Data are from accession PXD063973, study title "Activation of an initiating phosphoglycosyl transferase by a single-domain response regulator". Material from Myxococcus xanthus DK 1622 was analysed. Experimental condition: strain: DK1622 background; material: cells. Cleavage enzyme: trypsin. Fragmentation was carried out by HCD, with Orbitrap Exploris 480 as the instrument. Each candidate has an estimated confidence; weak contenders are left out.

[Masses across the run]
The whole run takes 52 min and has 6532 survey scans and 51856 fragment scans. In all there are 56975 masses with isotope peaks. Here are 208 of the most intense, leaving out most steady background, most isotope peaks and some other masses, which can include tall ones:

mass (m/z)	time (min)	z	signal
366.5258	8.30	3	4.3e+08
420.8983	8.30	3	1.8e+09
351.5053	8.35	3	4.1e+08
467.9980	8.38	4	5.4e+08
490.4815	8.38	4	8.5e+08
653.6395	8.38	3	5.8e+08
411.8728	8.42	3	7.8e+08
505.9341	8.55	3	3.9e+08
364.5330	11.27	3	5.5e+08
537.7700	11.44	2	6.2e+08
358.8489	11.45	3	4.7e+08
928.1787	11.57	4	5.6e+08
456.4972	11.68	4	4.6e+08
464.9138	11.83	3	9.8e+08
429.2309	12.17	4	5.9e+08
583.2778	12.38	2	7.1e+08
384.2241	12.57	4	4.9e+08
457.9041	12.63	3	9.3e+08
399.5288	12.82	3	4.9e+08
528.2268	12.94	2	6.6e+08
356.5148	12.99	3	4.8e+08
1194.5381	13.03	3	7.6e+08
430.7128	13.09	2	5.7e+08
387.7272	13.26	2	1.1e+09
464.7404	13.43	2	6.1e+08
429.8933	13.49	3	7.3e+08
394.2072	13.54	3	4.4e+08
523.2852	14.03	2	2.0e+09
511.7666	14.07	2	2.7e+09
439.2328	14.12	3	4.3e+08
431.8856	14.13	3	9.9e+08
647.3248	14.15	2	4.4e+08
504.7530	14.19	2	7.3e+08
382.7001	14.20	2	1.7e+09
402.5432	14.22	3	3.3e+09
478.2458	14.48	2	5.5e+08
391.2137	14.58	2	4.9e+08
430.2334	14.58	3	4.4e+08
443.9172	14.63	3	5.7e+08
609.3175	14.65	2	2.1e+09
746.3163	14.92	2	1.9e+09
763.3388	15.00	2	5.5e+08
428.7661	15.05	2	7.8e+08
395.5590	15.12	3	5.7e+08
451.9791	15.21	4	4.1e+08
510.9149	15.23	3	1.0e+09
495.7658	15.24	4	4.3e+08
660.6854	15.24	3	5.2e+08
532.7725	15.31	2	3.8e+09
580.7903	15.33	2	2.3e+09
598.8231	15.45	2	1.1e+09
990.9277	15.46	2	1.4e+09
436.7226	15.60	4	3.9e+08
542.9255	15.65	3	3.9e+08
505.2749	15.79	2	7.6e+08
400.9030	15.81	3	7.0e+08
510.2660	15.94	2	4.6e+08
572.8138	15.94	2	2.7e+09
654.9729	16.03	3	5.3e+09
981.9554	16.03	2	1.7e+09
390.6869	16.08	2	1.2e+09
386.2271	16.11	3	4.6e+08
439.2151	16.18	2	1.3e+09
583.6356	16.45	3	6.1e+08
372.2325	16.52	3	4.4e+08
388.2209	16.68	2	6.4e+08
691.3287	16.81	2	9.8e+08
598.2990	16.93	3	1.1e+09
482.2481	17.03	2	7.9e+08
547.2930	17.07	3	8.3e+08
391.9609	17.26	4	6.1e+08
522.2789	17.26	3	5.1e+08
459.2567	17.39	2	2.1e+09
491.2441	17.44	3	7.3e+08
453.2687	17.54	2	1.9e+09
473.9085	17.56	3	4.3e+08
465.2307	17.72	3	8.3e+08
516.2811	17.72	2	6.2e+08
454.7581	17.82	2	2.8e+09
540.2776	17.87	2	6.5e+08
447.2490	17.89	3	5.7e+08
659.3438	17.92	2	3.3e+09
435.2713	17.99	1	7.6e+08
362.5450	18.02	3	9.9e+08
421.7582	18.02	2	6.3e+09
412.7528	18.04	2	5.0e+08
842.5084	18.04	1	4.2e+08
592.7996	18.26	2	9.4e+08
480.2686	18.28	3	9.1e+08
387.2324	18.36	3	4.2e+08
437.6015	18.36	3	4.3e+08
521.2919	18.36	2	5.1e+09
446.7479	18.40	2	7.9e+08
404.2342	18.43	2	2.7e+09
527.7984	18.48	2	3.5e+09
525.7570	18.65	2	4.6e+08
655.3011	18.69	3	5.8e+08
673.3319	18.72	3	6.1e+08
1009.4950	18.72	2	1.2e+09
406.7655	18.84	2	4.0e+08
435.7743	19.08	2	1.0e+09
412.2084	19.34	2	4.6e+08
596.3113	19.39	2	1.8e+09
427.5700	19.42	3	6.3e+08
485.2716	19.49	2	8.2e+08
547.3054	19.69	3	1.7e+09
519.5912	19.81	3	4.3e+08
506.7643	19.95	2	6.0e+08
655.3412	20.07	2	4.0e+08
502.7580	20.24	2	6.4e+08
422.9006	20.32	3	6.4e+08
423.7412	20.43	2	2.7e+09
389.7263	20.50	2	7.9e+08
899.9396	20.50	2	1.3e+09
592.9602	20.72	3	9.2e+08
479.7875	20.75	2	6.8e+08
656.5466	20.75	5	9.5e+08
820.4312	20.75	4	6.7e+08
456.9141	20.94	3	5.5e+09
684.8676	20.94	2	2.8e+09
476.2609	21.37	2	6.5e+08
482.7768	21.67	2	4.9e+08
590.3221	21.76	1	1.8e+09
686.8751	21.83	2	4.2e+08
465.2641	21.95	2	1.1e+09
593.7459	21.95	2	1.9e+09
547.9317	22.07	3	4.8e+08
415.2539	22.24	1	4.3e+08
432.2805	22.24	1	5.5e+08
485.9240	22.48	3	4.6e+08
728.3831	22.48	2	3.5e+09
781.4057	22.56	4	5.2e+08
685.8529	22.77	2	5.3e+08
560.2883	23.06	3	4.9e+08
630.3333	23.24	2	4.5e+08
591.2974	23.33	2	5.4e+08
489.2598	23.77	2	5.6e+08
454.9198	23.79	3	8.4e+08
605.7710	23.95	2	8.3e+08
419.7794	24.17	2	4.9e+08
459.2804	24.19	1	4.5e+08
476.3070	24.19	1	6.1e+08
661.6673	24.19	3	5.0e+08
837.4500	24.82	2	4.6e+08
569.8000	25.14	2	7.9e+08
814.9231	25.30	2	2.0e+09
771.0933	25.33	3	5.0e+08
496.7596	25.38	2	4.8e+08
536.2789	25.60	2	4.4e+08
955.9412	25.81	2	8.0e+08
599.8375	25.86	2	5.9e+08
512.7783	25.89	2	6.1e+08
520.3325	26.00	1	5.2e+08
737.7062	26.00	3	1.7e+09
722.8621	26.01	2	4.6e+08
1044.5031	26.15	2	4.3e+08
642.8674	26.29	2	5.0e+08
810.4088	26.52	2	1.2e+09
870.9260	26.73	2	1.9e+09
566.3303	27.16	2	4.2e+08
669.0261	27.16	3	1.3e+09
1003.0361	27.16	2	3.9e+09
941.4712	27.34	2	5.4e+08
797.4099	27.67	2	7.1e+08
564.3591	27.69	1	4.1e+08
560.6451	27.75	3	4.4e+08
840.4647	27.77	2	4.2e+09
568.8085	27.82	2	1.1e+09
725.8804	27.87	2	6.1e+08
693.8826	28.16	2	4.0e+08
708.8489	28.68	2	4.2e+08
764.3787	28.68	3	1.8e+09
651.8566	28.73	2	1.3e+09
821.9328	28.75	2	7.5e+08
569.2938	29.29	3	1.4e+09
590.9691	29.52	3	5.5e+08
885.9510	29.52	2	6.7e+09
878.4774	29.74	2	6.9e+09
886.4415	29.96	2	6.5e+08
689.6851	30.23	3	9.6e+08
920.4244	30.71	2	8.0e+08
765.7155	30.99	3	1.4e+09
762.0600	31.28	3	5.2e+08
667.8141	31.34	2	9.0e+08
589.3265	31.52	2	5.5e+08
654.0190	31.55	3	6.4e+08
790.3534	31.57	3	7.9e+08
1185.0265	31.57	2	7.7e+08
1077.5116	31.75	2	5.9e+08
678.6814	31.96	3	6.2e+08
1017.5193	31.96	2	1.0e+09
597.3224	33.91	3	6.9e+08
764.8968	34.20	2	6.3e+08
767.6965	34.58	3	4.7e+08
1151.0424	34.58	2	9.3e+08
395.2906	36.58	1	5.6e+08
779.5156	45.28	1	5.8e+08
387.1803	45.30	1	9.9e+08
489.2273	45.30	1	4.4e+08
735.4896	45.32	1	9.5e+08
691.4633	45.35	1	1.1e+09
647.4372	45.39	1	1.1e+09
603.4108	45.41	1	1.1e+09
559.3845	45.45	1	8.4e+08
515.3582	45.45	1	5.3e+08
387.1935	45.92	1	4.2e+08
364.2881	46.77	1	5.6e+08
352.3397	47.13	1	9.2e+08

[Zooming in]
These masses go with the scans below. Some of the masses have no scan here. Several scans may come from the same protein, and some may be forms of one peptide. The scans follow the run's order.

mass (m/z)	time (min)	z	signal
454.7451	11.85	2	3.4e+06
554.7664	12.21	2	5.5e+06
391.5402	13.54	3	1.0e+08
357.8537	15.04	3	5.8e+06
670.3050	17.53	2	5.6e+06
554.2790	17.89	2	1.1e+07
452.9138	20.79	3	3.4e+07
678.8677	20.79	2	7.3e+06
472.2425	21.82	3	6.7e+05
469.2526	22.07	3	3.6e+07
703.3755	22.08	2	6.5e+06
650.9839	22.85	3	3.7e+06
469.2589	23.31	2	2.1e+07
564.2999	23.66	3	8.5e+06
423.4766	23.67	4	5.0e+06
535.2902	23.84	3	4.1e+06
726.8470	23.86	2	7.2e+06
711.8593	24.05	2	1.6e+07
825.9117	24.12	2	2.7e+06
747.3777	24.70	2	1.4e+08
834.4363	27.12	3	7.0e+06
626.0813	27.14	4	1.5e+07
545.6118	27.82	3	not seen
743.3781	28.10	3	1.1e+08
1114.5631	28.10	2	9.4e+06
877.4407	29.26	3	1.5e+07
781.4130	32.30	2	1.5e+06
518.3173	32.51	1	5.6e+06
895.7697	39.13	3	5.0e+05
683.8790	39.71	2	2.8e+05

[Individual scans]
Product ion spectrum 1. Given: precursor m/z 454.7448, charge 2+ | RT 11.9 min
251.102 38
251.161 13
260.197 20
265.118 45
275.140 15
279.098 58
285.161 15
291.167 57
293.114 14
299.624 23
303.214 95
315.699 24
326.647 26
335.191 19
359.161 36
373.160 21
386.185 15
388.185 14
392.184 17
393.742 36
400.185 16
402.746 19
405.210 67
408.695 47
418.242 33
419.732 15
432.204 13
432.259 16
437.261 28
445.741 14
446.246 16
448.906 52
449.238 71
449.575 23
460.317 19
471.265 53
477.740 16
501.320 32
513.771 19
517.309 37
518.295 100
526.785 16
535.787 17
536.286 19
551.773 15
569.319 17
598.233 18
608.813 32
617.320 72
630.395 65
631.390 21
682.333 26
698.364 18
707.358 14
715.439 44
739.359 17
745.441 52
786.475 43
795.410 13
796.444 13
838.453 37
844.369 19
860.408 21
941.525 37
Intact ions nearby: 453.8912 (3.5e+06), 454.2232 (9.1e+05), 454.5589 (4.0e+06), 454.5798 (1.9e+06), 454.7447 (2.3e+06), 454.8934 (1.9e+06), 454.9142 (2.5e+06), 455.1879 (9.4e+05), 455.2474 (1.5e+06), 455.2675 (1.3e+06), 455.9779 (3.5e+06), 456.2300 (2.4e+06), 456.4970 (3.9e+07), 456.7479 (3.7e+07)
Top candidate: YDLVDKR (prob. 0.90)
Protein: 4-hydroxyphenylpyruvate dioxygenase (hppD, Q1D8M0)
What each peak is:
* 303.214 = y2
* 630.395 = y5
* 279.098 = b2
* 251.102 = a2
* 517.309 = y4
* 418.242 = y3
* 315.699 = y5++
* 392.184 = b3
* 446.246 = precursor-H2O++ isotope
* 445.741 = precursor-H2O++

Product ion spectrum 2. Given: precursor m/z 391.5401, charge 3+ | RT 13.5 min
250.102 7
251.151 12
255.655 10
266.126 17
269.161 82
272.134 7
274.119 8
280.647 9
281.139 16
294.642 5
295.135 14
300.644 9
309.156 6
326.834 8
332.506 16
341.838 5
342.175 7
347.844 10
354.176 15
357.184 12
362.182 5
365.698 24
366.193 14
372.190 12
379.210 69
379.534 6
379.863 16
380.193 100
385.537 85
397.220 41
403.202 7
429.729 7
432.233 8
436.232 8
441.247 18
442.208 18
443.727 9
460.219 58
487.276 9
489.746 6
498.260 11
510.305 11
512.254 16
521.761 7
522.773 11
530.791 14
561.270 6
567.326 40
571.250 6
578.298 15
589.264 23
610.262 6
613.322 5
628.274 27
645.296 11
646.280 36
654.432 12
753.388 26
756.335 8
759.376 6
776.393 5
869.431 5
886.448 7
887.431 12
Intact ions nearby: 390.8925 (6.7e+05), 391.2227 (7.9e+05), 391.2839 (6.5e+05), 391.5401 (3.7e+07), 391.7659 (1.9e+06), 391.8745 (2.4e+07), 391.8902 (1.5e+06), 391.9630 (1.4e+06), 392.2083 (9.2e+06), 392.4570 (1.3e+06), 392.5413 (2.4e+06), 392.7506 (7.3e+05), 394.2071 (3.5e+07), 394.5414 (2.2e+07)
Top candidate: QYKGEGIQHL (prob. 0.99)
Protein: 4-hydroxyphenylpyruvate dioxygenase (hppD, Q1D8M0)
What each peak is:
* 380.193 = y3-NH3
* 385.537 = precursor-H2O+++
* 269.161 = y2
* 379.210 = y3-H2O
* 460.219 = b4-NH3
* 397.220 = y3
* 567.326 = y5
* 646.280 = b6-NH3
* 753.388 = y7
* 589.264 = b5-NH3
* 441.247 = y8++
* 266.126 = QH internal
* 512.254 = b9-H2O++
* 295.135 = b5-NH3++
* 251.151 = y2-H2O
* 887.431 = b8-NH3
* 372.190 = KGEG internal
* 522.773 = y9++
* 645.296 = b6-H2O
* 510.305 = y4
* 255.655 = y4++
* 443.727 = b8-H2O++
* 436.232 = GIQH internal
* 274.119 = b2-H2O
* 886.448 = b8-H2O
* 403.202 = b3-NH3
* 759.376 = b7-NH3
* 776.393 = b7
* 294.642 = b5-H2O++

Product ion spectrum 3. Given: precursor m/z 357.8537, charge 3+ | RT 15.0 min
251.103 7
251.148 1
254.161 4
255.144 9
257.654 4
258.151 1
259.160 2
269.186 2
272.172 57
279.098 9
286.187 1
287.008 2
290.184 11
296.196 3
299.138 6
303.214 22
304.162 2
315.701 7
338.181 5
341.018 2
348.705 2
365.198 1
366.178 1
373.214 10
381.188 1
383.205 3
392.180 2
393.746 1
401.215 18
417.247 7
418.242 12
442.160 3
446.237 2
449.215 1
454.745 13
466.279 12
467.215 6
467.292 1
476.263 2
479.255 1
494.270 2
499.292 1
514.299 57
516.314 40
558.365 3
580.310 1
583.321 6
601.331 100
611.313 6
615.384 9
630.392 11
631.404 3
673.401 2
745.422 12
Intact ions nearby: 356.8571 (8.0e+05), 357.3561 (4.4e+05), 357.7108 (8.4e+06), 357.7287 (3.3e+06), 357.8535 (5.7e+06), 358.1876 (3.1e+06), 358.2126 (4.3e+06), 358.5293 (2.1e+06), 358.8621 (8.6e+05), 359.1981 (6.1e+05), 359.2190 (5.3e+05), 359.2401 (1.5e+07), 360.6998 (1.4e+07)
Compared with scan 1, this peptide measures about 163.06 Da heavier. The peaks in common include scan 1's y2, y3, y5 and y5++. Shifted by that mass: scan 1's b2 to 442.160 (b3 here).
Top candidate: YYDLVDKR (prob. 0.99)
Protein: 4-hydroxyphenylpyruvate dioxygenase (hppD, Q1D8M0)
What each peak is:
* 303.214 = y2
* 401.215 = y3-NH3
* 454.745 = y7++
* 418.242 = y3
* 745.422 = y6
* 630.392 = y5
* 373.214 = y6++
* 315.701 = y5++
* 299.138 = a2
* 442.160 = b3
* 259.160 = y4++
* 392.180 = YDL internal
* 446.237 = y7-NH3++
* 286.187 = y2-NH3

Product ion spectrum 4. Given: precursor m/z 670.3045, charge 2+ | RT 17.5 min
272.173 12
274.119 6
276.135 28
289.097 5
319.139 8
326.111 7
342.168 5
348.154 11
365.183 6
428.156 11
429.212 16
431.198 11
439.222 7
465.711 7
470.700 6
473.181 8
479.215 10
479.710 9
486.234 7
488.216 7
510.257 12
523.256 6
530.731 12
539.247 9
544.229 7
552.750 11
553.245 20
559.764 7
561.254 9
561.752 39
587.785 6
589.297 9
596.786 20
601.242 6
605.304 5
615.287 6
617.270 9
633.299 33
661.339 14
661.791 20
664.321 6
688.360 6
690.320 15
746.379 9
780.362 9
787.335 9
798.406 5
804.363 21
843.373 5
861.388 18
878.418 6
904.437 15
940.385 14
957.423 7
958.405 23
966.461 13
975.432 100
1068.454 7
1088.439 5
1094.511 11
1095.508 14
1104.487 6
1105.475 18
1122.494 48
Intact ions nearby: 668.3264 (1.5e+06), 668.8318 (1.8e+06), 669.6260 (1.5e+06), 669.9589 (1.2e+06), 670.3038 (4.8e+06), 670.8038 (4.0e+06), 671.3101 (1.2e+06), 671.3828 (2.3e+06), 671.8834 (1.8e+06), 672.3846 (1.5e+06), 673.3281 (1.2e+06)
Top candidate: KGNEGFGNGNFQA (prob. 0.99)
Protein: 4-hydroxyphenylpyruvate dioxygenase (hppD, Q1D8M0)
What each peak is:
* 975.432 = b10
* 1122.494 = b11
* 561.752 = b11++
* 633.299 = b6
* 276.135 = FQ internal
* 958.405 = b10-NH3
* 804.363 = b8
* 661.791 = precursor-NH3++
* 553.245 = b11-NH3++
* 861.388 = b9
* 1105.475 = b11-NH3
* 429.212 = b4
* 690.320 = b7
* 272.173 = a3
* 348.154 = y3-NH3
* 552.750 = b11-H2O++
* 431.198 = b9++
* 479.215 = b10-H2O++
* 787.335 = b8-NH3
* 479.710 = b10-NH3++
* 617.270 = b12-NH3++
* 319.139 = FGN internal
* 486.234 = b5
* 488.216 = b10++
* 957.423 = b10-H2O
* 365.183 = y3
* 615.287 = b6-H2O
* 1104.487 = b11-H2O
* 605.304 = a6
* 843.373 = b9-H2O

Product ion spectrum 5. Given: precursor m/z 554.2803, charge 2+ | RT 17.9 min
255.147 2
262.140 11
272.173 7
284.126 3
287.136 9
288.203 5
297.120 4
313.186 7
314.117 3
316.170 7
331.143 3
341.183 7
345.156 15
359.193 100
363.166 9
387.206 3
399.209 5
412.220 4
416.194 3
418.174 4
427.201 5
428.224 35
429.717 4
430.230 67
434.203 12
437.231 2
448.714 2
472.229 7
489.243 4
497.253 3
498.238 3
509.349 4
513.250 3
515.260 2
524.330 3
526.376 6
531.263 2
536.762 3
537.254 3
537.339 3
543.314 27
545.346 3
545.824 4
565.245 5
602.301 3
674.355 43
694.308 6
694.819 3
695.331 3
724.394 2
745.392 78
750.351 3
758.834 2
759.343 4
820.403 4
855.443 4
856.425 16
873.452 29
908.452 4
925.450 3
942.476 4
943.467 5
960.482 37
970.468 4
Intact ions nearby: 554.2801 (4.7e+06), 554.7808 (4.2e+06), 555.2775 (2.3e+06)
Top candidate: FSQAMIAPDK (prob. 0.99)
Protein: 4-hydroxyphenylpyruvate dioxygenase (hppD, Q1D8M0)
What each peak is:
* 359.193 = y3
* 745.392 = y7
* 430.230 = y4
* 674.355 = y6
* 960.482 = y9
* 428.224 = y8-H2O++
* 873.452 = y8
* 543.314 = y5
* 856.425 = y8-NH3
* 345.156 = b3-H2O
* 434.203 = b4
* 262.140 = y2
* 363.166 = b3
* 287.136 = SQA internal
* 341.183 = y3-H2O
* 472.229 = y9-NH3++
* 316.170 = AMI internal
* 565.245 = b5
* 412.220 = y4-H2O
* 418.174 = SQAM internal
* 942.476 = y9-H2O
* 855.443 = y8-H2O
* 387.206 = AMIA internal
* 284.126 = APD internal
* 331.143 = QAM internal
* 416.194 = b4-H2O
* 437.231 = y8++

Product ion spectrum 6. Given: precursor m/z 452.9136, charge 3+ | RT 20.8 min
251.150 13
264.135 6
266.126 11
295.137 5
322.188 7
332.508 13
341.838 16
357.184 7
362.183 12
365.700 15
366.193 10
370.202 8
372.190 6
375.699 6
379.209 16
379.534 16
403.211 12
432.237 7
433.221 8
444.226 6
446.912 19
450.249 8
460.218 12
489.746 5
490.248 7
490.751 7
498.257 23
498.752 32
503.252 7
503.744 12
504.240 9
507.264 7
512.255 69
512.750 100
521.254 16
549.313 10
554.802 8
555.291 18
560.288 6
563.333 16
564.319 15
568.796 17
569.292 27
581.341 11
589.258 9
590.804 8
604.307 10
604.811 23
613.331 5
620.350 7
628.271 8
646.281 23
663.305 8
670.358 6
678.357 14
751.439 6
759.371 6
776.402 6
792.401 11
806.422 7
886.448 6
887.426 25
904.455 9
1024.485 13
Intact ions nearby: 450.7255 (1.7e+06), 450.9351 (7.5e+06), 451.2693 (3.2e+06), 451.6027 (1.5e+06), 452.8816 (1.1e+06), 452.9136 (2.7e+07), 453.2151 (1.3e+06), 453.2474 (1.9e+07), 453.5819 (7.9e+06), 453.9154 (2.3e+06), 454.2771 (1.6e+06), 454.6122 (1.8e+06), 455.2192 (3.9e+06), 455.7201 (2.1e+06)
Compared with scan 2, the neutral mass is about 184.12 Da heavier. Shared peaks include that scan's b7. Moved by the same mass: that scan's y3 to 581.341 (y5 here), y5 to 751.439 (y7 here).
Top candidate: QYKGEGIQHLAL (prob. 0.99)
Protein: 4-hydroxyphenylpyruvate dioxygenase (hppD, Q1D8M0)
What each peak is:
* 512.750 = b9-NH3++
* 512.255 = b9-H2O++
* 569.292 = b10-NH3++
* 887.426 = b8-NH3
* 646.281 = b6-NH3
* 604.811 = b11-NH3++
* 446.912 = precursor-H2O+++
* 568.796 = b10-H2O++
* 521.254 = b9++
* 379.209 = IQH internal
* 564.319 = y5-NH3
* 251.150 = HL internal
* 1024.485 = b9-NH3
* 460.218 = b4-NH3
* 266.126 = QH internal
* 581.341 = y5
* 604.307 = b11-H2O++
* 589.258 = b5-NH3
* 904.455 = b8
* 450.249 = QHLA internal
* 663.305 = b6
* 322.188 = HLA internal
* 432.237 = y8-NH3++
* 759.371 = b7-NH3
* 886.448 = b8-H2O
* 264.135 = a2
* 776.402 = b7
* 751.439 = y7
* 372.190 = KGEG internal
* 613.331 = b11++
* 295.137 = b5-NH3++

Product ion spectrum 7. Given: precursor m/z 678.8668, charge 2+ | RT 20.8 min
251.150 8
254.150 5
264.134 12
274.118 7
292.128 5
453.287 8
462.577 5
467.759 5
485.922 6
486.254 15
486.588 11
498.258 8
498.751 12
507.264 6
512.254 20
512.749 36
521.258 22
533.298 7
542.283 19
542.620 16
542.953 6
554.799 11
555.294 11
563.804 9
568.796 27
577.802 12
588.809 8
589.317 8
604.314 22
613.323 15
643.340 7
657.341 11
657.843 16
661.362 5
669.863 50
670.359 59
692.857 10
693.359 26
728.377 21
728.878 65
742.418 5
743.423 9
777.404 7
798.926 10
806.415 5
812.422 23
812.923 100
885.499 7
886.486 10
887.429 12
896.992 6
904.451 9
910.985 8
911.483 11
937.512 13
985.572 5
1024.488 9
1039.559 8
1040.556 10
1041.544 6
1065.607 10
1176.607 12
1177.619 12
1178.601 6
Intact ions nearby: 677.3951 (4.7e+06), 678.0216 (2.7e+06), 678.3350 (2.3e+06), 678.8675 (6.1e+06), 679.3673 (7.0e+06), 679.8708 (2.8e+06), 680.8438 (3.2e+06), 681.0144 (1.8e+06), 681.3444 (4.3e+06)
The same neutral mass as scan 6, at another charge and at about the same time. The peaks in common include that scan's b8, b9++ and b11++.
Top candidate: QYKGEGIQHLAL (prob. 0.99)
Protein: 4-hydroxyphenylpyruvate dioxygenase (hppD, Q1D8M0)
What each peak is:
* 670.359 = precursor-NH3++
* 669.863 = precursor-H2O++
* 512.749 = b9-NH3++
* 568.796 = b10-H2O++
* 604.314 = b11-H2O++
* 521.258 = b9++
* 512.254 = b9-H2O++
* 613.323 = b11++
* 937.512 = y9
* 264.134 = a2
* 887.429 = b8-NH3
* 577.802 = b10++
* 1065.607 = y10
* 904.451 = b8
* 1024.488 = b9-NH3
* 453.287 = y4
* 533.298 = y10++
* 274.118 = b2-H2O
* 292.128 = b2

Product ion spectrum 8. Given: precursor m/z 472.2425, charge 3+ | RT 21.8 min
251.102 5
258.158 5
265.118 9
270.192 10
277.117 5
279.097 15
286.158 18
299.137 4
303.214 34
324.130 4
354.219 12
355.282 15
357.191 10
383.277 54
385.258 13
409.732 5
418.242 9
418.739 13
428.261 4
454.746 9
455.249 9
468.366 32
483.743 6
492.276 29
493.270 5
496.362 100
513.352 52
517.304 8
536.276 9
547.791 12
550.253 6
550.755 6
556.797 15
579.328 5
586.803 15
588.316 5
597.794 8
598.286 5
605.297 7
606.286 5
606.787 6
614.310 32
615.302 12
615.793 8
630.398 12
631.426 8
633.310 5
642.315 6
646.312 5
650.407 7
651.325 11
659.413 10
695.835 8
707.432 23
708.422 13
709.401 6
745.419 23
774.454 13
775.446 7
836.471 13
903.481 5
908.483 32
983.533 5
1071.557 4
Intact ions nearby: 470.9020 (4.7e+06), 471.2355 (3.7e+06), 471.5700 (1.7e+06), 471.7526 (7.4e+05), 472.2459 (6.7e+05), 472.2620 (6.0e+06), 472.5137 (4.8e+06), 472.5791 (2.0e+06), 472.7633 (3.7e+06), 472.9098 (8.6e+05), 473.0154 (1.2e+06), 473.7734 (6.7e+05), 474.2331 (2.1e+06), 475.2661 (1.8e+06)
Against scan 3, the neutral mass is about 343.17 Da heavier. Shared peaks include scan 3's y2, y3, y5, y6 and y7++.
Top candidate: LETYYDLVDKR (prob. 0.90)
Protein: 4-hydroxyphenylpyruvate dioxygenase (hppD, Q1D8M0)
What each peak is:
* 303.214 = y2
* 908.483 = y7
* 745.419 = y6
* 586.803 = y9++
* 630.398 = y5
* 651.325 = y10++
* 536.276 = y8++
* 455.249 = y7++ isotope
* 454.746 = y7++
* 418.242 = y3
* 517.304 = y4
* 642.315 = y10-H2O++
* 1071.557 = y8

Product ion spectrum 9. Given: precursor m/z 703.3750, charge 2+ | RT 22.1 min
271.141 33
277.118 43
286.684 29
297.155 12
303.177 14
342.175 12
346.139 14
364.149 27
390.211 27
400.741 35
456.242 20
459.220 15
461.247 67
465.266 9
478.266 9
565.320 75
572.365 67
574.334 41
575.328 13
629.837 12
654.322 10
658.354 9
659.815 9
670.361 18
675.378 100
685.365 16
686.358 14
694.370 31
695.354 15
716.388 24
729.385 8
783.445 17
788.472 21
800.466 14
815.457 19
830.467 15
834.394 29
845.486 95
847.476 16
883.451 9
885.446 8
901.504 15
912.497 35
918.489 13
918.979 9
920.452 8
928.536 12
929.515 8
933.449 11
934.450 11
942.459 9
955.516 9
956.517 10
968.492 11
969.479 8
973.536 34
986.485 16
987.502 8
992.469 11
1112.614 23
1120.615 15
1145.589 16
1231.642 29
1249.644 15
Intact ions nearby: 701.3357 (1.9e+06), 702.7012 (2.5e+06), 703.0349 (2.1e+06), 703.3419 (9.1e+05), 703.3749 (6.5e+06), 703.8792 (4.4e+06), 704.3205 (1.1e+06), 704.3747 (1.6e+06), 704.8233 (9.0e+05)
Top candidate: FESIELDQIRR (prob. 0.99)
Protein: 4-hydroxyphenylpyruvate dioxygenase (hppD, Q1D8M0)
What each peak is:
* 565.320 = y9++
* 572.365 = y4
* 277.118 = b2
* 400.741 = y6++
* 912.497 = y7-NH3
* 694.370 = precursor-H2O++
* 1231.642 = b10
* 834.394 = b7
* 364.149 = b3
* 1112.614 = y9-NH3
* 670.361 = y5-NH3
* 783.445 = y6-NH3
* 459.220 = b4-H2O
* 346.139 = b3-H2O
* 800.466 = y6
* 629.837 = y10++
* 465.266 = y7++
* 929.515 = y7

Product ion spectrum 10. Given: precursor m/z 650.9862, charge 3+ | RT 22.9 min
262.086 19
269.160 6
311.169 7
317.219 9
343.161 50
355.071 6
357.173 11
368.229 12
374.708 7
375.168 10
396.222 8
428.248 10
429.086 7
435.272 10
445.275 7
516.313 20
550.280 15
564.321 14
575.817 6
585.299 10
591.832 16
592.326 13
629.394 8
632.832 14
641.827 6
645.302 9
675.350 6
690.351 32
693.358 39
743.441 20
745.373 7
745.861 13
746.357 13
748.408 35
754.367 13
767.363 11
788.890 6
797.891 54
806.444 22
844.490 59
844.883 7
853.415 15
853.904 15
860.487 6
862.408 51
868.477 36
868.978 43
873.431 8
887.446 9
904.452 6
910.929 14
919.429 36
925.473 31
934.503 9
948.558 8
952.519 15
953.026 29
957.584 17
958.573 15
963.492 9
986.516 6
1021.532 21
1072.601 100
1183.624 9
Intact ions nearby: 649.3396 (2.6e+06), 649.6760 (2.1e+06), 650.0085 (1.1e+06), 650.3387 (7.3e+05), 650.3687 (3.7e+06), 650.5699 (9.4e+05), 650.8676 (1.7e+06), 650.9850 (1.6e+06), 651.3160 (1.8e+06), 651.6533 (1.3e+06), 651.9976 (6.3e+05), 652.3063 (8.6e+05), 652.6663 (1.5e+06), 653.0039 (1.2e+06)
Top candidate: LNESQDDKSQIEEFIR (prob. 0.99)
Protein: 4-hydroxyphenylpyruvate dioxygenase (hppD, Q1D8M0)
What each peak is:
* 797.891 = y13++
* 862.408 = y14++
* 693.358 = y5
* 919.429 = y15++
* 690.351 = y11++
* 806.444 = y6
* 1021.532 = y8
* 853.415 = y14-H2O++
* 853.904 = y14-NH3++
* 632.832 = y10++
* 910.929 = y15-NH3++
* 564.321 = y4
* 746.357 = y12-NH3++ isotope
* 745.861 = y12-NH3++
* 754.367 = y12++
* 357.173 = b3
* 435.272 = y3
* 934.503 = y7
* 745.373 = y12-H2O++
* 675.350 = y5-H2O
* 788.890 = y13-H2O++

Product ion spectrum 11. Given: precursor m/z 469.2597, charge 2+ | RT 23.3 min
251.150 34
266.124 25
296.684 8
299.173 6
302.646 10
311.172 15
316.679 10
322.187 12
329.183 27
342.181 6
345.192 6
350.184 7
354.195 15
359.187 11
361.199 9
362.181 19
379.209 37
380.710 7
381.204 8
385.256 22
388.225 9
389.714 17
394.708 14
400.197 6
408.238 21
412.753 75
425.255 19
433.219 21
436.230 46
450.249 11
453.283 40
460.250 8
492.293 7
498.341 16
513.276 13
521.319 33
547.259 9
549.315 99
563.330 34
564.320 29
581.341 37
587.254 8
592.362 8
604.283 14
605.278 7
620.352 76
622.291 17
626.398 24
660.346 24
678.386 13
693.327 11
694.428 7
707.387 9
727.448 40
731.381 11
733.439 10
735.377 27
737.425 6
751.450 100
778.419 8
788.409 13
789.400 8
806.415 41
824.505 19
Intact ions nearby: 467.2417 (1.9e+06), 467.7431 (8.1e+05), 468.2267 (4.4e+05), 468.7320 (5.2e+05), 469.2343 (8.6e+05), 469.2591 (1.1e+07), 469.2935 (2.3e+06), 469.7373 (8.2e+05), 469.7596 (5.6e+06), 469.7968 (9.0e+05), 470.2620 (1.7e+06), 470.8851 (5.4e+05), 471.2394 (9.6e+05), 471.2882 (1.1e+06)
Top candidate: GEGIQHLAL (prob. 0.99)
Protein: 4-hydroxyphenylpyruvate dioxygenase (hppD, Q1D8M0)
What each peak is:
* 751.450 = y7
* 436.230 = GIQH internal
* 806.415 = b8
* 453.283 = y4
* 379.209 = IQH internal
* 581.341 = y5
* 564.320 = y5-NH3
* 735.377 = b7
* 622.291 = b6
* 604.283 = b6-H2O
* 394.708 = b8-H2O++
* 788.409 = b8-H2O
* 322.187 = HLA internal
* 450.249 = QHLA internal
* 359.187 = b7-H2O++
* 302.646 = b6-H2O++
* 707.387 = a7
* 789.400 = b8-NH3
* 460.250 = precursor-H2O++
* 778.419 = a8
* 605.278 = b6-NH3
* 492.293 = IQHL internal
* 694.428 = y6
* 299.173 = GIQ internal

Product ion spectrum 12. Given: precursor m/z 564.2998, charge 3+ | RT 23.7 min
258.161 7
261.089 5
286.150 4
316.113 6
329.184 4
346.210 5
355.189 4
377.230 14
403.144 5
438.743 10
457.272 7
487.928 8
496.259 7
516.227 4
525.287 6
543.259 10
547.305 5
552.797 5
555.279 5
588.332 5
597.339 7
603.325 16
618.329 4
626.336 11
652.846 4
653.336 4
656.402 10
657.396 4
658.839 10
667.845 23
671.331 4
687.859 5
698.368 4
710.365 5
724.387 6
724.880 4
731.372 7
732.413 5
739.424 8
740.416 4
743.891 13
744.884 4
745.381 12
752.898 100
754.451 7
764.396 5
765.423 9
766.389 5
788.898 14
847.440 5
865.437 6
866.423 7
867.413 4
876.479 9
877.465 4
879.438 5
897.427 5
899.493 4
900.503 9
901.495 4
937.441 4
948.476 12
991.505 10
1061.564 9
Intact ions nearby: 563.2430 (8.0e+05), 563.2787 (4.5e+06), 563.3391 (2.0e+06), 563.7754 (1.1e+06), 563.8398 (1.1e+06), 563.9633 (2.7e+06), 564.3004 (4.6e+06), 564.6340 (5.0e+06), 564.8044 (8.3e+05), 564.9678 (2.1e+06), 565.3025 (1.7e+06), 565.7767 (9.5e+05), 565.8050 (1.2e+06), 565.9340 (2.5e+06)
Top candidate: SVGLETLDHLTHNVR (prob. 0.99)
Protein: 4-hydroxyphenylpyruvate dioxygenase (hppD, Q1D8M0)
What each peak is:
* 752.898 = y13++
* 667.845 = y11++
* 603.325 = y10++
* 743.891 = y13-H2O++
* 626.336 = y5
* 658.839 = y11-H2O++
* 991.505 = y8
* 438.743 = y7++
* 876.479 = y7
* 739.424 = y6
* 496.259 = y8++
* 525.287 = y4
* 724.387 = y12++
* 552.797 = y9++

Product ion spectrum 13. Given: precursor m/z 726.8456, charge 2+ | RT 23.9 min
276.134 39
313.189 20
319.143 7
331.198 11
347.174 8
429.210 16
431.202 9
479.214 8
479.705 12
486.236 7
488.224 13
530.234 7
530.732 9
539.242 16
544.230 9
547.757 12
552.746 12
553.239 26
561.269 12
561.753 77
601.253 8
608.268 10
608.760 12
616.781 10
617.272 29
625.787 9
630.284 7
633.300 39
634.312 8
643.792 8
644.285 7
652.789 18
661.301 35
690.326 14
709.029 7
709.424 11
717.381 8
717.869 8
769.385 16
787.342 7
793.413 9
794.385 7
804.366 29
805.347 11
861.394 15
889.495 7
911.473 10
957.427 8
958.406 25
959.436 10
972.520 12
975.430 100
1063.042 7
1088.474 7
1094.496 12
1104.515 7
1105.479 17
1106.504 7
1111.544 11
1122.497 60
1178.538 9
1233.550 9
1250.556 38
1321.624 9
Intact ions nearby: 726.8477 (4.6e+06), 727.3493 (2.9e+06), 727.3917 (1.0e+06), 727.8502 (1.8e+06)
Relative to scan 4, the neutral mass is about 113.08 Da heavier. The peaks in common include scan 4's b7, b8, b9, b9++, b10, b10++, b11 and b11++.
Top candidate: KGNEGFGNGNFQAL (prob. 0.99)
Protein: 4-hydroxyphenylpyruvate dioxygenase (hppD, Q1D8M0)
What each peak is:
* 975.430 = b10
* 561.753 = b11++
* 1122.497 = b11
* 633.300 = b6
* 276.134 = FQ internal
* 1250.556 = b12
* 661.301 = b13++
* 804.366 = b8
* 617.272 = b12-NH3++
* 553.239 = b11-NH3++
* 958.406 = b10-NH3
* 313.189 = y3-H2O
* 652.789 = b13-NH3++
* 1105.479 = b11-NH3
* 429.210 = b4
* 861.394 = b9
* 690.326 = b7
* 488.224 = b10++
* 552.746 = b11-H2O++
* 479.705 = b10-NH3++
* 331.198 = y3
* 616.781 = b12-H2O++
* 431.202 = b9++
* 625.787 = b12++
* 957.427 = b10-H2O
* 347.174 = FQA internal
* 479.214 = b10-H2O++
* 486.236 = b5
* 319.143 = FGN internal
* 787.342 = b8-NH3

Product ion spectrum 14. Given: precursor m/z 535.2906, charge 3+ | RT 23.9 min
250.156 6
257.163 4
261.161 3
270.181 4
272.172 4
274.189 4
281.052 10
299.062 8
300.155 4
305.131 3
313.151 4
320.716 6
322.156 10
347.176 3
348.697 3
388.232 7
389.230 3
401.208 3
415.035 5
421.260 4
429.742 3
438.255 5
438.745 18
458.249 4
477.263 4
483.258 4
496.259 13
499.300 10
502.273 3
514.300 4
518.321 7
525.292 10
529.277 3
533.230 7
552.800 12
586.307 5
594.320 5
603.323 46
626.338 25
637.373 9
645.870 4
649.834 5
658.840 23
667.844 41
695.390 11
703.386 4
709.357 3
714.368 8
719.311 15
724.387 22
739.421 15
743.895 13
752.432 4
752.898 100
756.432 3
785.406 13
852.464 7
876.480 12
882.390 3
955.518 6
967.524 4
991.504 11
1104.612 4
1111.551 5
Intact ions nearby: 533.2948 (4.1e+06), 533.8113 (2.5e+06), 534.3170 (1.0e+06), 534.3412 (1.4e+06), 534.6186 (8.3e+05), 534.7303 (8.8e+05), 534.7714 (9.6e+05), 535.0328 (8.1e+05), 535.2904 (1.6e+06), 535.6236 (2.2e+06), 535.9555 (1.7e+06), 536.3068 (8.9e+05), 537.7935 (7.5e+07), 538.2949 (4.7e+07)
Compared with scan 12, this peptide measures about 87.03 Da lighter. The peaks in common include that scan's y7++, y8, y8++, y9++, y10++, y11++, y12++ and y13++.
Top candidate: VGLETLDHLTHNVR (prob. 0.99)
Protein: 4-hydroxyphenylpyruvate dioxygenase (hppD, Q1D8M0)
What each peak is:
* 752.898 = y13++
* 603.323 = y10++
* 667.844 = y11++
* 626.338 = y5
* 658.840 = y11-H2O++
* 724.387 = y12++
* 438.745 = y7++
* 739.421 = y6
* 743.895 = y13-H2O++
* 496.259 = y8++
* 876.480 = y7
* 552.800 = y9++
* 991.504 = y8
* 525.292 = y4
* 388.232 = y3
* 594.320 = y10-H2O++
* 483.258 = y12+++
* 257.163 = y2-NH3
* 270.181 = b3
* 300.155 = GLE internal
* 274.189 = y2
* 429.742 = y7-H2O++

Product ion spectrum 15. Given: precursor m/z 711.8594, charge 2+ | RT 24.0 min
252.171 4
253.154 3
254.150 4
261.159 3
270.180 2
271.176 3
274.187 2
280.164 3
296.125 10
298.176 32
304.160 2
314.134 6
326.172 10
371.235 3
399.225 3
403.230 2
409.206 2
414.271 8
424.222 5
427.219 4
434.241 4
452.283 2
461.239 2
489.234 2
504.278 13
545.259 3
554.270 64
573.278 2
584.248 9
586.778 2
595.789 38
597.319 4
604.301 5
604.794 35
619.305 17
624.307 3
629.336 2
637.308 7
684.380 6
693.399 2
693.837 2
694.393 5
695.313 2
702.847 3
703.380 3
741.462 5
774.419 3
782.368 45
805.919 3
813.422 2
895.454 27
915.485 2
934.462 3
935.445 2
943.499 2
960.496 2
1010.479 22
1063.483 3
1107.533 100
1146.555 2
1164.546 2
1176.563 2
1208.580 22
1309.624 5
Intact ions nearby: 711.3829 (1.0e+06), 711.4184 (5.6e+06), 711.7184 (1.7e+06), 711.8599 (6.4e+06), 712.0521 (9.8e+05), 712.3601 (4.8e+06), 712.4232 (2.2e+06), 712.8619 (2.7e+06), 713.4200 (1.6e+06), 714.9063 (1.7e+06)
Top candidate: LTTPDIYDTVER (prob. 0.99)
Protein: 4-hydroxyphenylpyruvate dioxygenase (hppD, Q1D8M0)
What each peak is:
* 1107.533 = y9
* 554.270 = y9++
* 782.368 = y6
* 595.789 = y10-H2O++
* 604.794 = y10++
* 298.176 = b3-H2O
* 895.454 = y7
* 1010.479 = y8
* 1208.580 = y10
* 619.305 = y5
* 504.278 = y4
* 296.125 = TPD-H2O internal
* 326.172 = PDI internal
* 314.134 = TPD internal
* 1309.624 = y11
* 427.219 = TPDI internal
* 545.259 = y9-H2O++
* 702.847 = precursor-H2O++
* 489.234 = PDIY internal
* 304.160 = y2
* 403.230 = y3

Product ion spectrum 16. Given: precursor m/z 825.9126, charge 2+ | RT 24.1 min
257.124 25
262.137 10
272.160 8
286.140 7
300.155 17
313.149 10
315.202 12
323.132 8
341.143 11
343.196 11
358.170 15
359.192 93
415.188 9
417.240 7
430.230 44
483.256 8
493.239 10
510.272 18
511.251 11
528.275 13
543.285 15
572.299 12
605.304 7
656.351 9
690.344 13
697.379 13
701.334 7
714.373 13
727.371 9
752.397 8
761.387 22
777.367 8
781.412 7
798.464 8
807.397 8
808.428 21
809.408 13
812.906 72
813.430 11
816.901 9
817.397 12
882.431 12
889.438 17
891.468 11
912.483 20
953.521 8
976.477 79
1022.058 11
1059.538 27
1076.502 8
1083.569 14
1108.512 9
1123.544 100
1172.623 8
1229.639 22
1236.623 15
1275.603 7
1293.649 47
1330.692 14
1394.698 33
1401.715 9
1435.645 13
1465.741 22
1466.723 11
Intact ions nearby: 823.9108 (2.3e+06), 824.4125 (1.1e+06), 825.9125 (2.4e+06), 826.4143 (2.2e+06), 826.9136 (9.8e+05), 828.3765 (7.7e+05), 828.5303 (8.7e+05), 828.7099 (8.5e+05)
Relative to scan 5, this peptide measures about 543.26 Da heavier. The peaks in common include that scan's y2, y3 and y4. Moved by the same mass: that scan's b5 to 1108.512 (b11 here).
Top candidate: GQATGLFSQAM(ox)IAPDK (prob. 0.99)
Protein: 4-hydroxyphenylpyruvate dioxygenase (hppD, Q1D8M0)
What each peak is:
* 1123.544 = y10
* 359.192 = y3
* 976.477 = y9
* 1293.649 = y12
* 430.230 = y4
* 1394.698 = y13
* 257.124 = b3
* 761.387 = y7
* 1465.741 = y14
* 912.483 = y9-CH4SO
* 510.272 = b6-H2O
* 889.438 = y8
* 358.170 = b4
* 1236.623 = y11
* 1330.692 = y13-CH4SO
* 528.275 = b6
* 690.344 = y6
* 817.397 = precursor-NH3++
* 341.143 = b4-NH3
* 343.196 = ATGL internal
* 511.251 = b6-NH3
* 262.137 = y2
* 816.901 = precursor-H2O++
* 1108.512 = b11
* 415.188 = b5
* 272.160 = TGL internal
* 1172.623 = y11-CH4SO
* 1275.603 = b13-NH3

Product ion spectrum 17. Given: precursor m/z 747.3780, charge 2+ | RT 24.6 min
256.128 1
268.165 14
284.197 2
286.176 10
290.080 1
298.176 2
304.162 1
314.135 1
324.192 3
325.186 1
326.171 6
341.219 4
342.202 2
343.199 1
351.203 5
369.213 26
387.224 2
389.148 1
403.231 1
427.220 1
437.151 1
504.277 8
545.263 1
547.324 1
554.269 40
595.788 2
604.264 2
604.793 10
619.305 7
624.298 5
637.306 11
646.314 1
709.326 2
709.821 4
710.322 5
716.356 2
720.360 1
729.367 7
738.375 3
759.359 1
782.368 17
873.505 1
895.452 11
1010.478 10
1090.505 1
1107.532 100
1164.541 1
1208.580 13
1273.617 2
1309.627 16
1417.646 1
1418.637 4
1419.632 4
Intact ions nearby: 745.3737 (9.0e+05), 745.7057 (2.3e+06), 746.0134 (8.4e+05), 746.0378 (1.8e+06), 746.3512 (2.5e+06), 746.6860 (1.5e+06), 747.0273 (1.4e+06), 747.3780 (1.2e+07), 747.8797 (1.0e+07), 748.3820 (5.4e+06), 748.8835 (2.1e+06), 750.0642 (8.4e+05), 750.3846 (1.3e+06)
Against scan 15, this peptide measures about 71.04 Da heavier. The peaks in common include that scan's y6, y7, y8, y9, y9++, y10, y10++ and y11.
Top candidate: ALTTPDIYDTVER (prob. 0.99)
Protein: 4-hydroxyphenylpyruvate dioxygenase (hppD, Q1D8M0)
What each peak is:
* 1107.532 = y9
* 554.269 = y9++
* 369.213 = b4-H2O
* 782.368 = y6
* 1309.627 = y11
* 268.165 = b3-H2O
* 1208.580 = y10
* 895.452 = y7
* 604.793 = y10++
* 1010.478 = y8
* 286.176 = b3
* 504.277 = y4
* 619.305 = y5
* 326.171 = PDI internal
* 738.375 = precursor-H2O++
* 595.788 = y10-H2O++
* 387.224 = b4
* 604.264 = PDIYD internal
* 403.231 = y3
* 304.162 = y2
* 314.135 = TPD internal
* 427.220 = TPDI internal
* 646.314 = y11-H2O++
* 545.263 = y9-H2O++
* 1090.505 = y9-NH3

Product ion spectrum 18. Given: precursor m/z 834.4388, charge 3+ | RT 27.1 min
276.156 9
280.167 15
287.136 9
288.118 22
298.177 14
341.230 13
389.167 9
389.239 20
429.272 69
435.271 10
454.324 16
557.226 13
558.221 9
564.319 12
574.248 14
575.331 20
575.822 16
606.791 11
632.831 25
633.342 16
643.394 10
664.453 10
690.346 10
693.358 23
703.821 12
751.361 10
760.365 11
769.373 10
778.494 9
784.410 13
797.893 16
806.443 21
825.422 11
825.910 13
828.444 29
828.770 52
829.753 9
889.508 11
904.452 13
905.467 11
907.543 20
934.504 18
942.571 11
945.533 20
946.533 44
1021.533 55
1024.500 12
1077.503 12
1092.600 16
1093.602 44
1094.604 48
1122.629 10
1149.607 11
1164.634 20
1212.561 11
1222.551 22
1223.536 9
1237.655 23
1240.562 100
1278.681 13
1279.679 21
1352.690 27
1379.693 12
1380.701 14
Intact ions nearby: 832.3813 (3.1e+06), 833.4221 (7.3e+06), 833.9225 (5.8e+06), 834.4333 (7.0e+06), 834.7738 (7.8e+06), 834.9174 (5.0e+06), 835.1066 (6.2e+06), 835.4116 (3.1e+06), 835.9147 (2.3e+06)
Relative to scan 10, this peptide measures about 550.36 Da heavier. Shared peaks include scan 10's y4, y5, y6, y7, y8, y10++, y11++ and y13++. Shifted by that mass: that scan's b3 to 907.543 (b8 here).
Top candidate: AIRIPLNESQDDKSQIEEFIR (prob. 0.99)
Protein: 4-hydroxyphenylpyruvate dioxygenase (hppD, Q1D8M0)
What each peak is:
* 1021.533 = y8
* 828.770 = precursor-NH3+++
* 828.444 = precursor-H2O+++
* 1352.690 = b12
* 632.831 = y10++
* 693.358 = y5
* 1237.655 = b11
* 806.443 = y6
* 907.543 = b8
* 934.504 = y7
* 797.893 = y13++
* 1380.701 = y11 isotope
* 784.410 = b14++
* 341.230 = b3
* 564.319 = y4
* 1024.500 = y17++
* 1379.693 = y11
* 690.346 = y11++
* 435.271 = y3
* 1122.629 = b10
* 664.453 = b6
* 778.494 = b7
Likely interfering peptide: SEATNAFGSGELILEK, charge 2, m/z 833.42; its peaks: y2 276.156, b3 288.118, b4 389.167, y3 389.239, b6 574.248, y9 945.533, y10 1092.600

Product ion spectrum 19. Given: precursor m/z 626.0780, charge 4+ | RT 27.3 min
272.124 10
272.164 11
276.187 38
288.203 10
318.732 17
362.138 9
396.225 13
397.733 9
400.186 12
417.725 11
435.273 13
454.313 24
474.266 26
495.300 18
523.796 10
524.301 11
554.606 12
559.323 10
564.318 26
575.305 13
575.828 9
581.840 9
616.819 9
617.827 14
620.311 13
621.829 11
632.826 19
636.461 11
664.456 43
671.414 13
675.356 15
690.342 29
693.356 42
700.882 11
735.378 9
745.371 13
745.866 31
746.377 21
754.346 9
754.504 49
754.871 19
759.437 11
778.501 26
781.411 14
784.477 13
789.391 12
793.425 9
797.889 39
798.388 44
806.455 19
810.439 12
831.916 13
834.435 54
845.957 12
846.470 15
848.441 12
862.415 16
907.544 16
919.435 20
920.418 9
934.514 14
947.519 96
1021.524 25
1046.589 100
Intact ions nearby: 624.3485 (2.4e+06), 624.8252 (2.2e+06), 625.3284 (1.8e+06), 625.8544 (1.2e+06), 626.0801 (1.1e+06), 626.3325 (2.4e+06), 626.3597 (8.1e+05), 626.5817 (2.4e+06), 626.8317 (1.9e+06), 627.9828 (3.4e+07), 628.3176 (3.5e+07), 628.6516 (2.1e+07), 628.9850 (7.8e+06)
Same neutral mass as scan 18, at another charge and at about the same time. The peaks in common include that scan's y4, y5, y6, y7, y8, y10++, y11++ and y13++.
Top candidate: AIRIPLNESQDDKSQIEEFIR (prob. 0.99)
Protein: 4-hydroxyphenylpyruvate dioxygenase (hppD, Q1D8M0)
What each peak is:
* 834.435 = precursor+++
* 798.388 = y13++ isotope
* 664.456 = b6
* 693.356 = y5
* 797.889 = y13++
* 276.187 = b5++
* 745.866 = y12-NH3++
* 690.342 = y11++
* 778.501 = b7
* 564.318 = y4
* 1021.524 = y8
* 454.313 = b4
* 919.435 = y15++
* 806.455 = y6
* 632.826 = y10++
* 862.415 = y14++
* 907.544 = b8
* 675.356 = y5-H2O
* 934.514 = y7
* 435.273 = y3
* 745.371 = y12-H2O++
* 848.441 = b15++
* 789.391 = y13-NH3++
* 621.829 = precursor-NH3++++
* 636.461 = a6
* 288.203 = y2

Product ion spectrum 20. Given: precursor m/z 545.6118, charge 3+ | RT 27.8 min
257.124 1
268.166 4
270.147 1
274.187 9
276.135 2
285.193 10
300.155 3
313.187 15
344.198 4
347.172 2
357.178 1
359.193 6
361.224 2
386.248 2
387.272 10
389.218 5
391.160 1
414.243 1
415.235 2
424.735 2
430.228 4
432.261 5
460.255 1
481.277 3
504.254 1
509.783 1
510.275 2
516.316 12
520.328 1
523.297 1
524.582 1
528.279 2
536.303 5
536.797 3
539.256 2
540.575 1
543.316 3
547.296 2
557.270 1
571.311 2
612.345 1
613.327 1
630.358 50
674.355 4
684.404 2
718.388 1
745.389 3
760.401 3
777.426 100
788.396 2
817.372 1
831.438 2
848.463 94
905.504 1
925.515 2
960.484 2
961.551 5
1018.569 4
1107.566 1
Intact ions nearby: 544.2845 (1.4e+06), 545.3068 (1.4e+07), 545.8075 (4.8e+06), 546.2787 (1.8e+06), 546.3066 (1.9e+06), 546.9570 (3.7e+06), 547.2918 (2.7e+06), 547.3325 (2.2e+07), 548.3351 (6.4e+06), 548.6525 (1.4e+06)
Relative to scan 16, the neutral mass is about 16.00 Da lighter. Recurring here: that scan's b3, b6, y3 and y4. Moved by the same mass: that scan's y6 to 674.355, y7 to 745.389, y9 to 960.484, y10 to 1107.566.
Top candidate: GQATGLFSQAMIAPDK (prob. 0.90)
Protein: 4-hydroxyphenylpyruvate dioxygenase (hppD, Q1D8M0)
What each peak is:
* 359.193 = y3
* 430.228 = y4
* 674.355 = y6
* 745.389 = y7
* 543.316 = y5
* 528.279 = b6
* 960.484 = y9
* 510.275 = b6-H2O
* 1107.566 = y10
* 257.124 = b3
Likely interfering peptide: AGLAFNELVR, charge 2, m/z 545.31; its peaks: y2 274.187, b4 313.187, y3 387.272, b5 460.255, y4 516.316, y5 630.358, y6 777.426, y7 848.463, y8 961.551, y9 1018.569

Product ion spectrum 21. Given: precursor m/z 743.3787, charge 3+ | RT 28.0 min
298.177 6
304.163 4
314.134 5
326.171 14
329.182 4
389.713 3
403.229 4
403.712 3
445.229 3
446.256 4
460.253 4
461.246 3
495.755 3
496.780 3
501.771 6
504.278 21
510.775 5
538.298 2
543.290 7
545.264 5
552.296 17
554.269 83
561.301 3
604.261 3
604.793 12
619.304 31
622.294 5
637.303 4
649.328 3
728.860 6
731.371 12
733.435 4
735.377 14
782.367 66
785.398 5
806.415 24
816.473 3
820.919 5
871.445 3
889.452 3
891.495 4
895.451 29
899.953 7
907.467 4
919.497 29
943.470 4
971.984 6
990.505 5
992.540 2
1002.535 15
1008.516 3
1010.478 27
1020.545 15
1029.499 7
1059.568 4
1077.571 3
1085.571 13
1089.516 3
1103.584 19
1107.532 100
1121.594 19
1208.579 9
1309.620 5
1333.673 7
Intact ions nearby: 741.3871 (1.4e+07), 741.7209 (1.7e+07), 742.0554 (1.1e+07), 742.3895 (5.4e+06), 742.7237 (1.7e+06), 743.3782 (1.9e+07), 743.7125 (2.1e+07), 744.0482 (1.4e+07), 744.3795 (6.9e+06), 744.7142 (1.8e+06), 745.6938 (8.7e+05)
Relative to scan 17, the neutral mass is about 734.37 Da heavier. Recurring here: scan 17's y6, y7, y8, y9, y9++, y10, y10++ and y11. Shifted by that mass: that scan's b3 to 1020.545 (b10 here), b4 to 1121.594 (b11 here).
Top candidate: GEGIQHLALTTPDIYDTVER (prob. 0.99)
Protein: 4-hydroxyphenylpyruvate dioxygenase (hppD, Q1D8M0)
What each peak is:
* 1107.532 = y9
* 554.269 = y9++
* 782.367 = y6
* 619.304 = y5
* 919.497 = b9
* 895.451 = y7
* 1010.478 = y8
* 806.415 = b8
* 504.278 = y4
* 1103.584 = b11-H2O
* 1121.594 = b11
* 552.296 = b11-H2O++
* 1020.545 = b10
* 1002.535 = b10-H2O
* 326.171 = PDI internal
* 735.377 = b7
* 604.793 = y10++
* 1208.579 = y10
* 1333.673 = b13
* 501.771 = b10-H2O++
* 314.134 = TPD internal
* 622.294 = b6
* 1309.620 = y11
* 510.775 = b10++
* 545.264 = y9-H2O++
* 460.253 = b9++
* 403.229 = y3
* 304.163 = y2
* 604.261 = PDIYD internal
* 561.301 = b11++
* 1089.516 = y9-H2O
* 403.712 = b8++

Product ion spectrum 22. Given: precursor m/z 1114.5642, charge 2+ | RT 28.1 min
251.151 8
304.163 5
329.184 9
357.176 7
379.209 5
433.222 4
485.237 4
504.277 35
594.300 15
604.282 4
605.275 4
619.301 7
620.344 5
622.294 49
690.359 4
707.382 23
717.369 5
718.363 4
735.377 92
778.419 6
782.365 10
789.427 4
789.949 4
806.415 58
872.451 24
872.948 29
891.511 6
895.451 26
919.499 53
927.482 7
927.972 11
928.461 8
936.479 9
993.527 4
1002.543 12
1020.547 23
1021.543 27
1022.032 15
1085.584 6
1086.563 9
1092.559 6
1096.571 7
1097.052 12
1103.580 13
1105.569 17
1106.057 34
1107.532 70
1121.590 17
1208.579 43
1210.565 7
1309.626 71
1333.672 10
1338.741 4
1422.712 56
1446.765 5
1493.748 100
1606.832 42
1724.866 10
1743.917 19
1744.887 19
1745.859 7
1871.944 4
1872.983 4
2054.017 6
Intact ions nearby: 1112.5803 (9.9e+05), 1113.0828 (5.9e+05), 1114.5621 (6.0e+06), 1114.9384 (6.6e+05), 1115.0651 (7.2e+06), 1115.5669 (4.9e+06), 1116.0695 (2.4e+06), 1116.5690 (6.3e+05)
Same neutral mass as scan 21, in a different charge state and at about the same time. The peaks in common include scan 21's y2, y4, y5, y6, y7, y9, y10 and y11.
Top candidate: GEGIQHLALTTPDIYDTVER (prob. 0.99)
Protein: 4-hydroxyphenylpyruvate dioxygenase (hppD, Q1D8M0)
What each peak is:
* 1493.748 = y13
* 735.377 = b7
* 1309.626 = y11
* 1107.532 = y9
* 806.415 = b8
* 1422.712 = y12
* 919.499 = b9
* 622.294 = b6
* 1208.579 = y10
* 1606.832 = y14
* 504.277 = y4
* 1106.057 = precursor-NH3++
* 872.948 = y15++ isotope
* 1021.543 = b10 isotope
* 895.451 = y7
* 872.451 = y15++
* 1020.547 = b10
* 707.382 = a7
* 1121.590 = b11
* 594.300 = a6
* 1103.580 = b11-H2O
* 1002.543 = b10-H2O
* 927.972 = y16-NH3++
* 1333.672 = b13
* 782.365 = y6
* 936.479 = y16++
* 329.184 = a4
* 251.151 = HL internal
* 619.301 = y5
* 357.176 = b4
* 927.482 = y16-H2O++
* 778.419 = a8
* 2054.017 = b19
* 379.209 = IQH internal
* 304.163 = y2
* 717.369 = b7-H2O
* 1446.765 = b14
* 604.282 = b6-H2O
* 1871.944 = y16
* 485.237 = b5

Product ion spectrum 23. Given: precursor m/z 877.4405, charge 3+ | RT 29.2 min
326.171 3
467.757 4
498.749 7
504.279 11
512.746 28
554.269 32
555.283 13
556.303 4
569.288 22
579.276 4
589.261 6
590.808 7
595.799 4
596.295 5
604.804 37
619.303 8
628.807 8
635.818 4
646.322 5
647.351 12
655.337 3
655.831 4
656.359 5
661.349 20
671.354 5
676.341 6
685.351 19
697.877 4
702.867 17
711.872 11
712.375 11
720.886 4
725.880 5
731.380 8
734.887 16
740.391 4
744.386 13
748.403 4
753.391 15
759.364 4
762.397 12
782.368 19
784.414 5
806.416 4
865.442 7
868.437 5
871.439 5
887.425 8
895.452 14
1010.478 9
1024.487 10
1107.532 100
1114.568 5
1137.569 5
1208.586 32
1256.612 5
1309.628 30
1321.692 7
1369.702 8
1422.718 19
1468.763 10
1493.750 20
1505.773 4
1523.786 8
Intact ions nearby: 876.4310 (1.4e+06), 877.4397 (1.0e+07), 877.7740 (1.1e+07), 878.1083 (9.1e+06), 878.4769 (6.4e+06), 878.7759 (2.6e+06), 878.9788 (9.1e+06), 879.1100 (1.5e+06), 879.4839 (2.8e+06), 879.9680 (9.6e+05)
Compared with scan 21, the neutral mass is about 402.19 Da heavier. Recurring here: scan 21's y4, y5, y6, y7, y8, y9, y9++ and y11. Shifted by that mass, divided by the ion's charge: scan 21's b6 to 1024.487 (b9 here), b7 to 1137.569 (b10 here), b8++ to 604.804 (b11++ here), b9 to 1321.692 (b12 here), b9++ to 661.349 (b12++ here).
Top candidate: (pyro)-QYKGEGIQHLALTTPDIYDTVER (prob. 0.99)
Protein: 4-hydroxyphenylpyruvate dioxygenase (hppD, Q1D8M0)
What each peak is:
* 1107.532 = y9
* 604.804 = b11++
* 554.269 = y9++
* 1309.628 = y11
* 512.746 = b9++
* 569.288 = b10++
* 661.349 = b12++
* 1493.750 = y13
* 782.368 = y6
* 702.867 = b13-H2O++
* 753.391 = b14-H2O++
* 895.452 = y7
* 762.397 = b14++
* 712.375 = b13++ isotope
* 504.279 = y4
* 711.872 = b13++
* 1024.487 = b9
* 1010.478 = y8
* 887.425 = b8
* 619.303 = y5
* 1523.786 = b14
* 1321.692 = b12
* 589.261 = b5
* 871.439 = precursor-H2O+++
* 1137.569 = b10
* 868.437 = b16++
* 596.295 = b11-NH3++
* 1505.773 = b14-H2O
* 759.364 = b7
* 595.799 = b11-H2O++
* 326.171 = PDI internal

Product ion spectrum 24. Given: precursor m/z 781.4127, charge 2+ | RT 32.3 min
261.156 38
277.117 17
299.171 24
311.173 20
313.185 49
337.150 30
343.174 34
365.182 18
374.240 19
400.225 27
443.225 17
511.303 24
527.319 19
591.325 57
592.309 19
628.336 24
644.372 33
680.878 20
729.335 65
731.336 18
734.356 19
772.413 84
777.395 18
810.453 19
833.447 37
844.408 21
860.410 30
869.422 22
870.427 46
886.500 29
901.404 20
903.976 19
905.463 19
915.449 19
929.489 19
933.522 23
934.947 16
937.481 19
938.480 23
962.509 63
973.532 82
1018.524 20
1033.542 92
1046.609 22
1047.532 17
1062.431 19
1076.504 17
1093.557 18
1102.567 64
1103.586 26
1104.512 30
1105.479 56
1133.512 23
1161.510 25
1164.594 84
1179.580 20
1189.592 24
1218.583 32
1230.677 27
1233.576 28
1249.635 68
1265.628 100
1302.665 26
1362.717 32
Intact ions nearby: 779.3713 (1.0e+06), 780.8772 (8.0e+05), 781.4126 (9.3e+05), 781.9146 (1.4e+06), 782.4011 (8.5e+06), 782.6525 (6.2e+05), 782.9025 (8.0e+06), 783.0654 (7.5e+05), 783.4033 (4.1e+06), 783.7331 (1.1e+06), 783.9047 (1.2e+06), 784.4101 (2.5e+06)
Top candidate: QALFESIELDQIR (prob. 0.99)
Protein: 4-hydroxyphenylpyruvate dioxygenase (hppD, Q1D8M0)
What each peak is:
* 772.413 = precursor-H2O++
* 973.532 = y8
* 1249.635 = y10
* 1102.567 = y9
* 313.185 = b3
* 644.372 = y5
* 1362.717 = y11
* 886.500 = y7
* 443.225 = b4-NH3

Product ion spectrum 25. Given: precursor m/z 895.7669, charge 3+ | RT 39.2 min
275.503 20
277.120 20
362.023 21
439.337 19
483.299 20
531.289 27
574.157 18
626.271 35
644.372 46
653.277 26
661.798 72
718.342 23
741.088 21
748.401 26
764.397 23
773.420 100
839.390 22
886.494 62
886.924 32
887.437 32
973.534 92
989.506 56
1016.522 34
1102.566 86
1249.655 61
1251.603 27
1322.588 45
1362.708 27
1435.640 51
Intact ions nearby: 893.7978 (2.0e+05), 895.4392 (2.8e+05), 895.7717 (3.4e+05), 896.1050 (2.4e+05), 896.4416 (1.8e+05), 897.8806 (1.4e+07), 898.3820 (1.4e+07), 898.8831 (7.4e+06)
Top candidate: KGNEGFGN(deam)GNFQALFESIELDQIR at M+1 (prob. 0.65); else KGN(deam)EGFGNGNFQALFESIELDQIR at M+1 (prob. 0.15); else KGNEGFGNGN(deam)FQALFESIELDQIR at M+1 (prob. 0.10)
Protein: 4-hydroxyphenylpyruvate dioxygenase (hppD, Q1D8M0)
What each peak is for the leading candidate:
* 773.420 = y6
* 973.534 = y8
* 1102.566 = y9
* 661.798 = b13++
* 886.494 = y7
* 1249.655 = y10
* 1435.640 = b14
* 644.372 = y5
* 1322.588 = b13
* 626.271 = b12++
* 531.289 = y4
* 1362.708 = y11
* 653.277 = b13-NH3++
* 718.342 = b14++
* 277.120 = FE internal

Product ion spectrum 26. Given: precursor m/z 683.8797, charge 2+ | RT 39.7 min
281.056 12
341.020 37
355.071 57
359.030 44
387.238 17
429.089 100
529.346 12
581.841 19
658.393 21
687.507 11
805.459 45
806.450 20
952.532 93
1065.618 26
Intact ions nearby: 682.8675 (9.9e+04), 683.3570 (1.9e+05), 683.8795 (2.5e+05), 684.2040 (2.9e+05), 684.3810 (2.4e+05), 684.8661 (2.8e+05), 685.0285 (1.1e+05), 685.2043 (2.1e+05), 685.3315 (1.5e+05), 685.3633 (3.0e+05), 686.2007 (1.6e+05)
Top candidate: FGPIFFEIIQR (prob. 0.99)
Protein: 4-hydroxyphenylpyruvate dioxygenase (hppD, Q1D8M0)
What each peak is:
* 952.532 = y7
* 805.459 = y6
* 1065.618 = y8
* 658.393 = y5
* 581.841 = y9++
* 529.346 = y4

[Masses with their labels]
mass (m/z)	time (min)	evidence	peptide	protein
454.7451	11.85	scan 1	YDLVDKR	hppD
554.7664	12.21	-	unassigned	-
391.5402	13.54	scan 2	QYKGEGIQHL	hppD
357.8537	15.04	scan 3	YYDLVDKR	hppD
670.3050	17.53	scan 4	KGNEGFGNGNFQA	hppD
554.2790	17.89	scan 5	FSQAMIAPDK	hppD
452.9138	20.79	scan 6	QYKGEGIQHLAL	hppD
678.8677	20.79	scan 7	QYKGEGIQHLAL	hppD
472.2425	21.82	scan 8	LETYYDLVDKR	hppD
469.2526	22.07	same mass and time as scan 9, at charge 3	FESIELDQIRR	hppD
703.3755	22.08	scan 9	FESIELDQIRR	hppD
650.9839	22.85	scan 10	LNESQDDKSQIEEFIR	hppD
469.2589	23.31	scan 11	GEGIQHLAL	hppD
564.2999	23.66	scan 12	SVGLETLDHLTHNVR	hppD
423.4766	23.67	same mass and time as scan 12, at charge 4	SVGLETLDHLTHNVR	hppD
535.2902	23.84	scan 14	VGLETLDHLTHNVR	hppD
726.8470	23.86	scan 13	KGNEGFGNGNFQAL	hppD
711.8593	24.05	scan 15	LTTPDIYDTVER	hppD
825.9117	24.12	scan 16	GQATGLFSQAM(ox)IAPDK	hppD
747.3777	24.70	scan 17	ALTTPDIYDTVER	hppD
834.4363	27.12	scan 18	AIRIPLNESQDDKSQIEEFIR	hppD
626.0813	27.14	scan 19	AIRIPLNESQDDKSQIEEFIR	hppD
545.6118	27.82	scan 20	GQATGLFSQAMIAPDK	hppD
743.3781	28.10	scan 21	GEGIQHLALTTPDIYDTVER	hppD
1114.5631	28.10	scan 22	GEGIQHLALTTPDIYDTVER	hppD
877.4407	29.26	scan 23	(pyro)-QYKGEGIQHLALTTPDIYDTVER	hppD
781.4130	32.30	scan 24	QALFESIELDQIR	hppD
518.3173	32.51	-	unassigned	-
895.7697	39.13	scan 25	KGNEGFGN(deam)GNFQALFESIELDQIR at M+1 (uncertain)	hppD
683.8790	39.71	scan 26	FGPIFFEIIQR	hppD

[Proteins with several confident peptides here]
- Scans 1, 2, 3, 4, 5, 6, 7, 8, 9, 10, 11, 12, 13, 14, 15, 16, 17, 18, 19, 20, 21, 22, 23, 24, 25 and 26: 22 peptides of 4-hydroxyphenylpyruvate dioxygenase (hppD, Q1D8M0). These scans cover residues 155-169, 196-255, 267-277 and 313-348 of its 354 residues.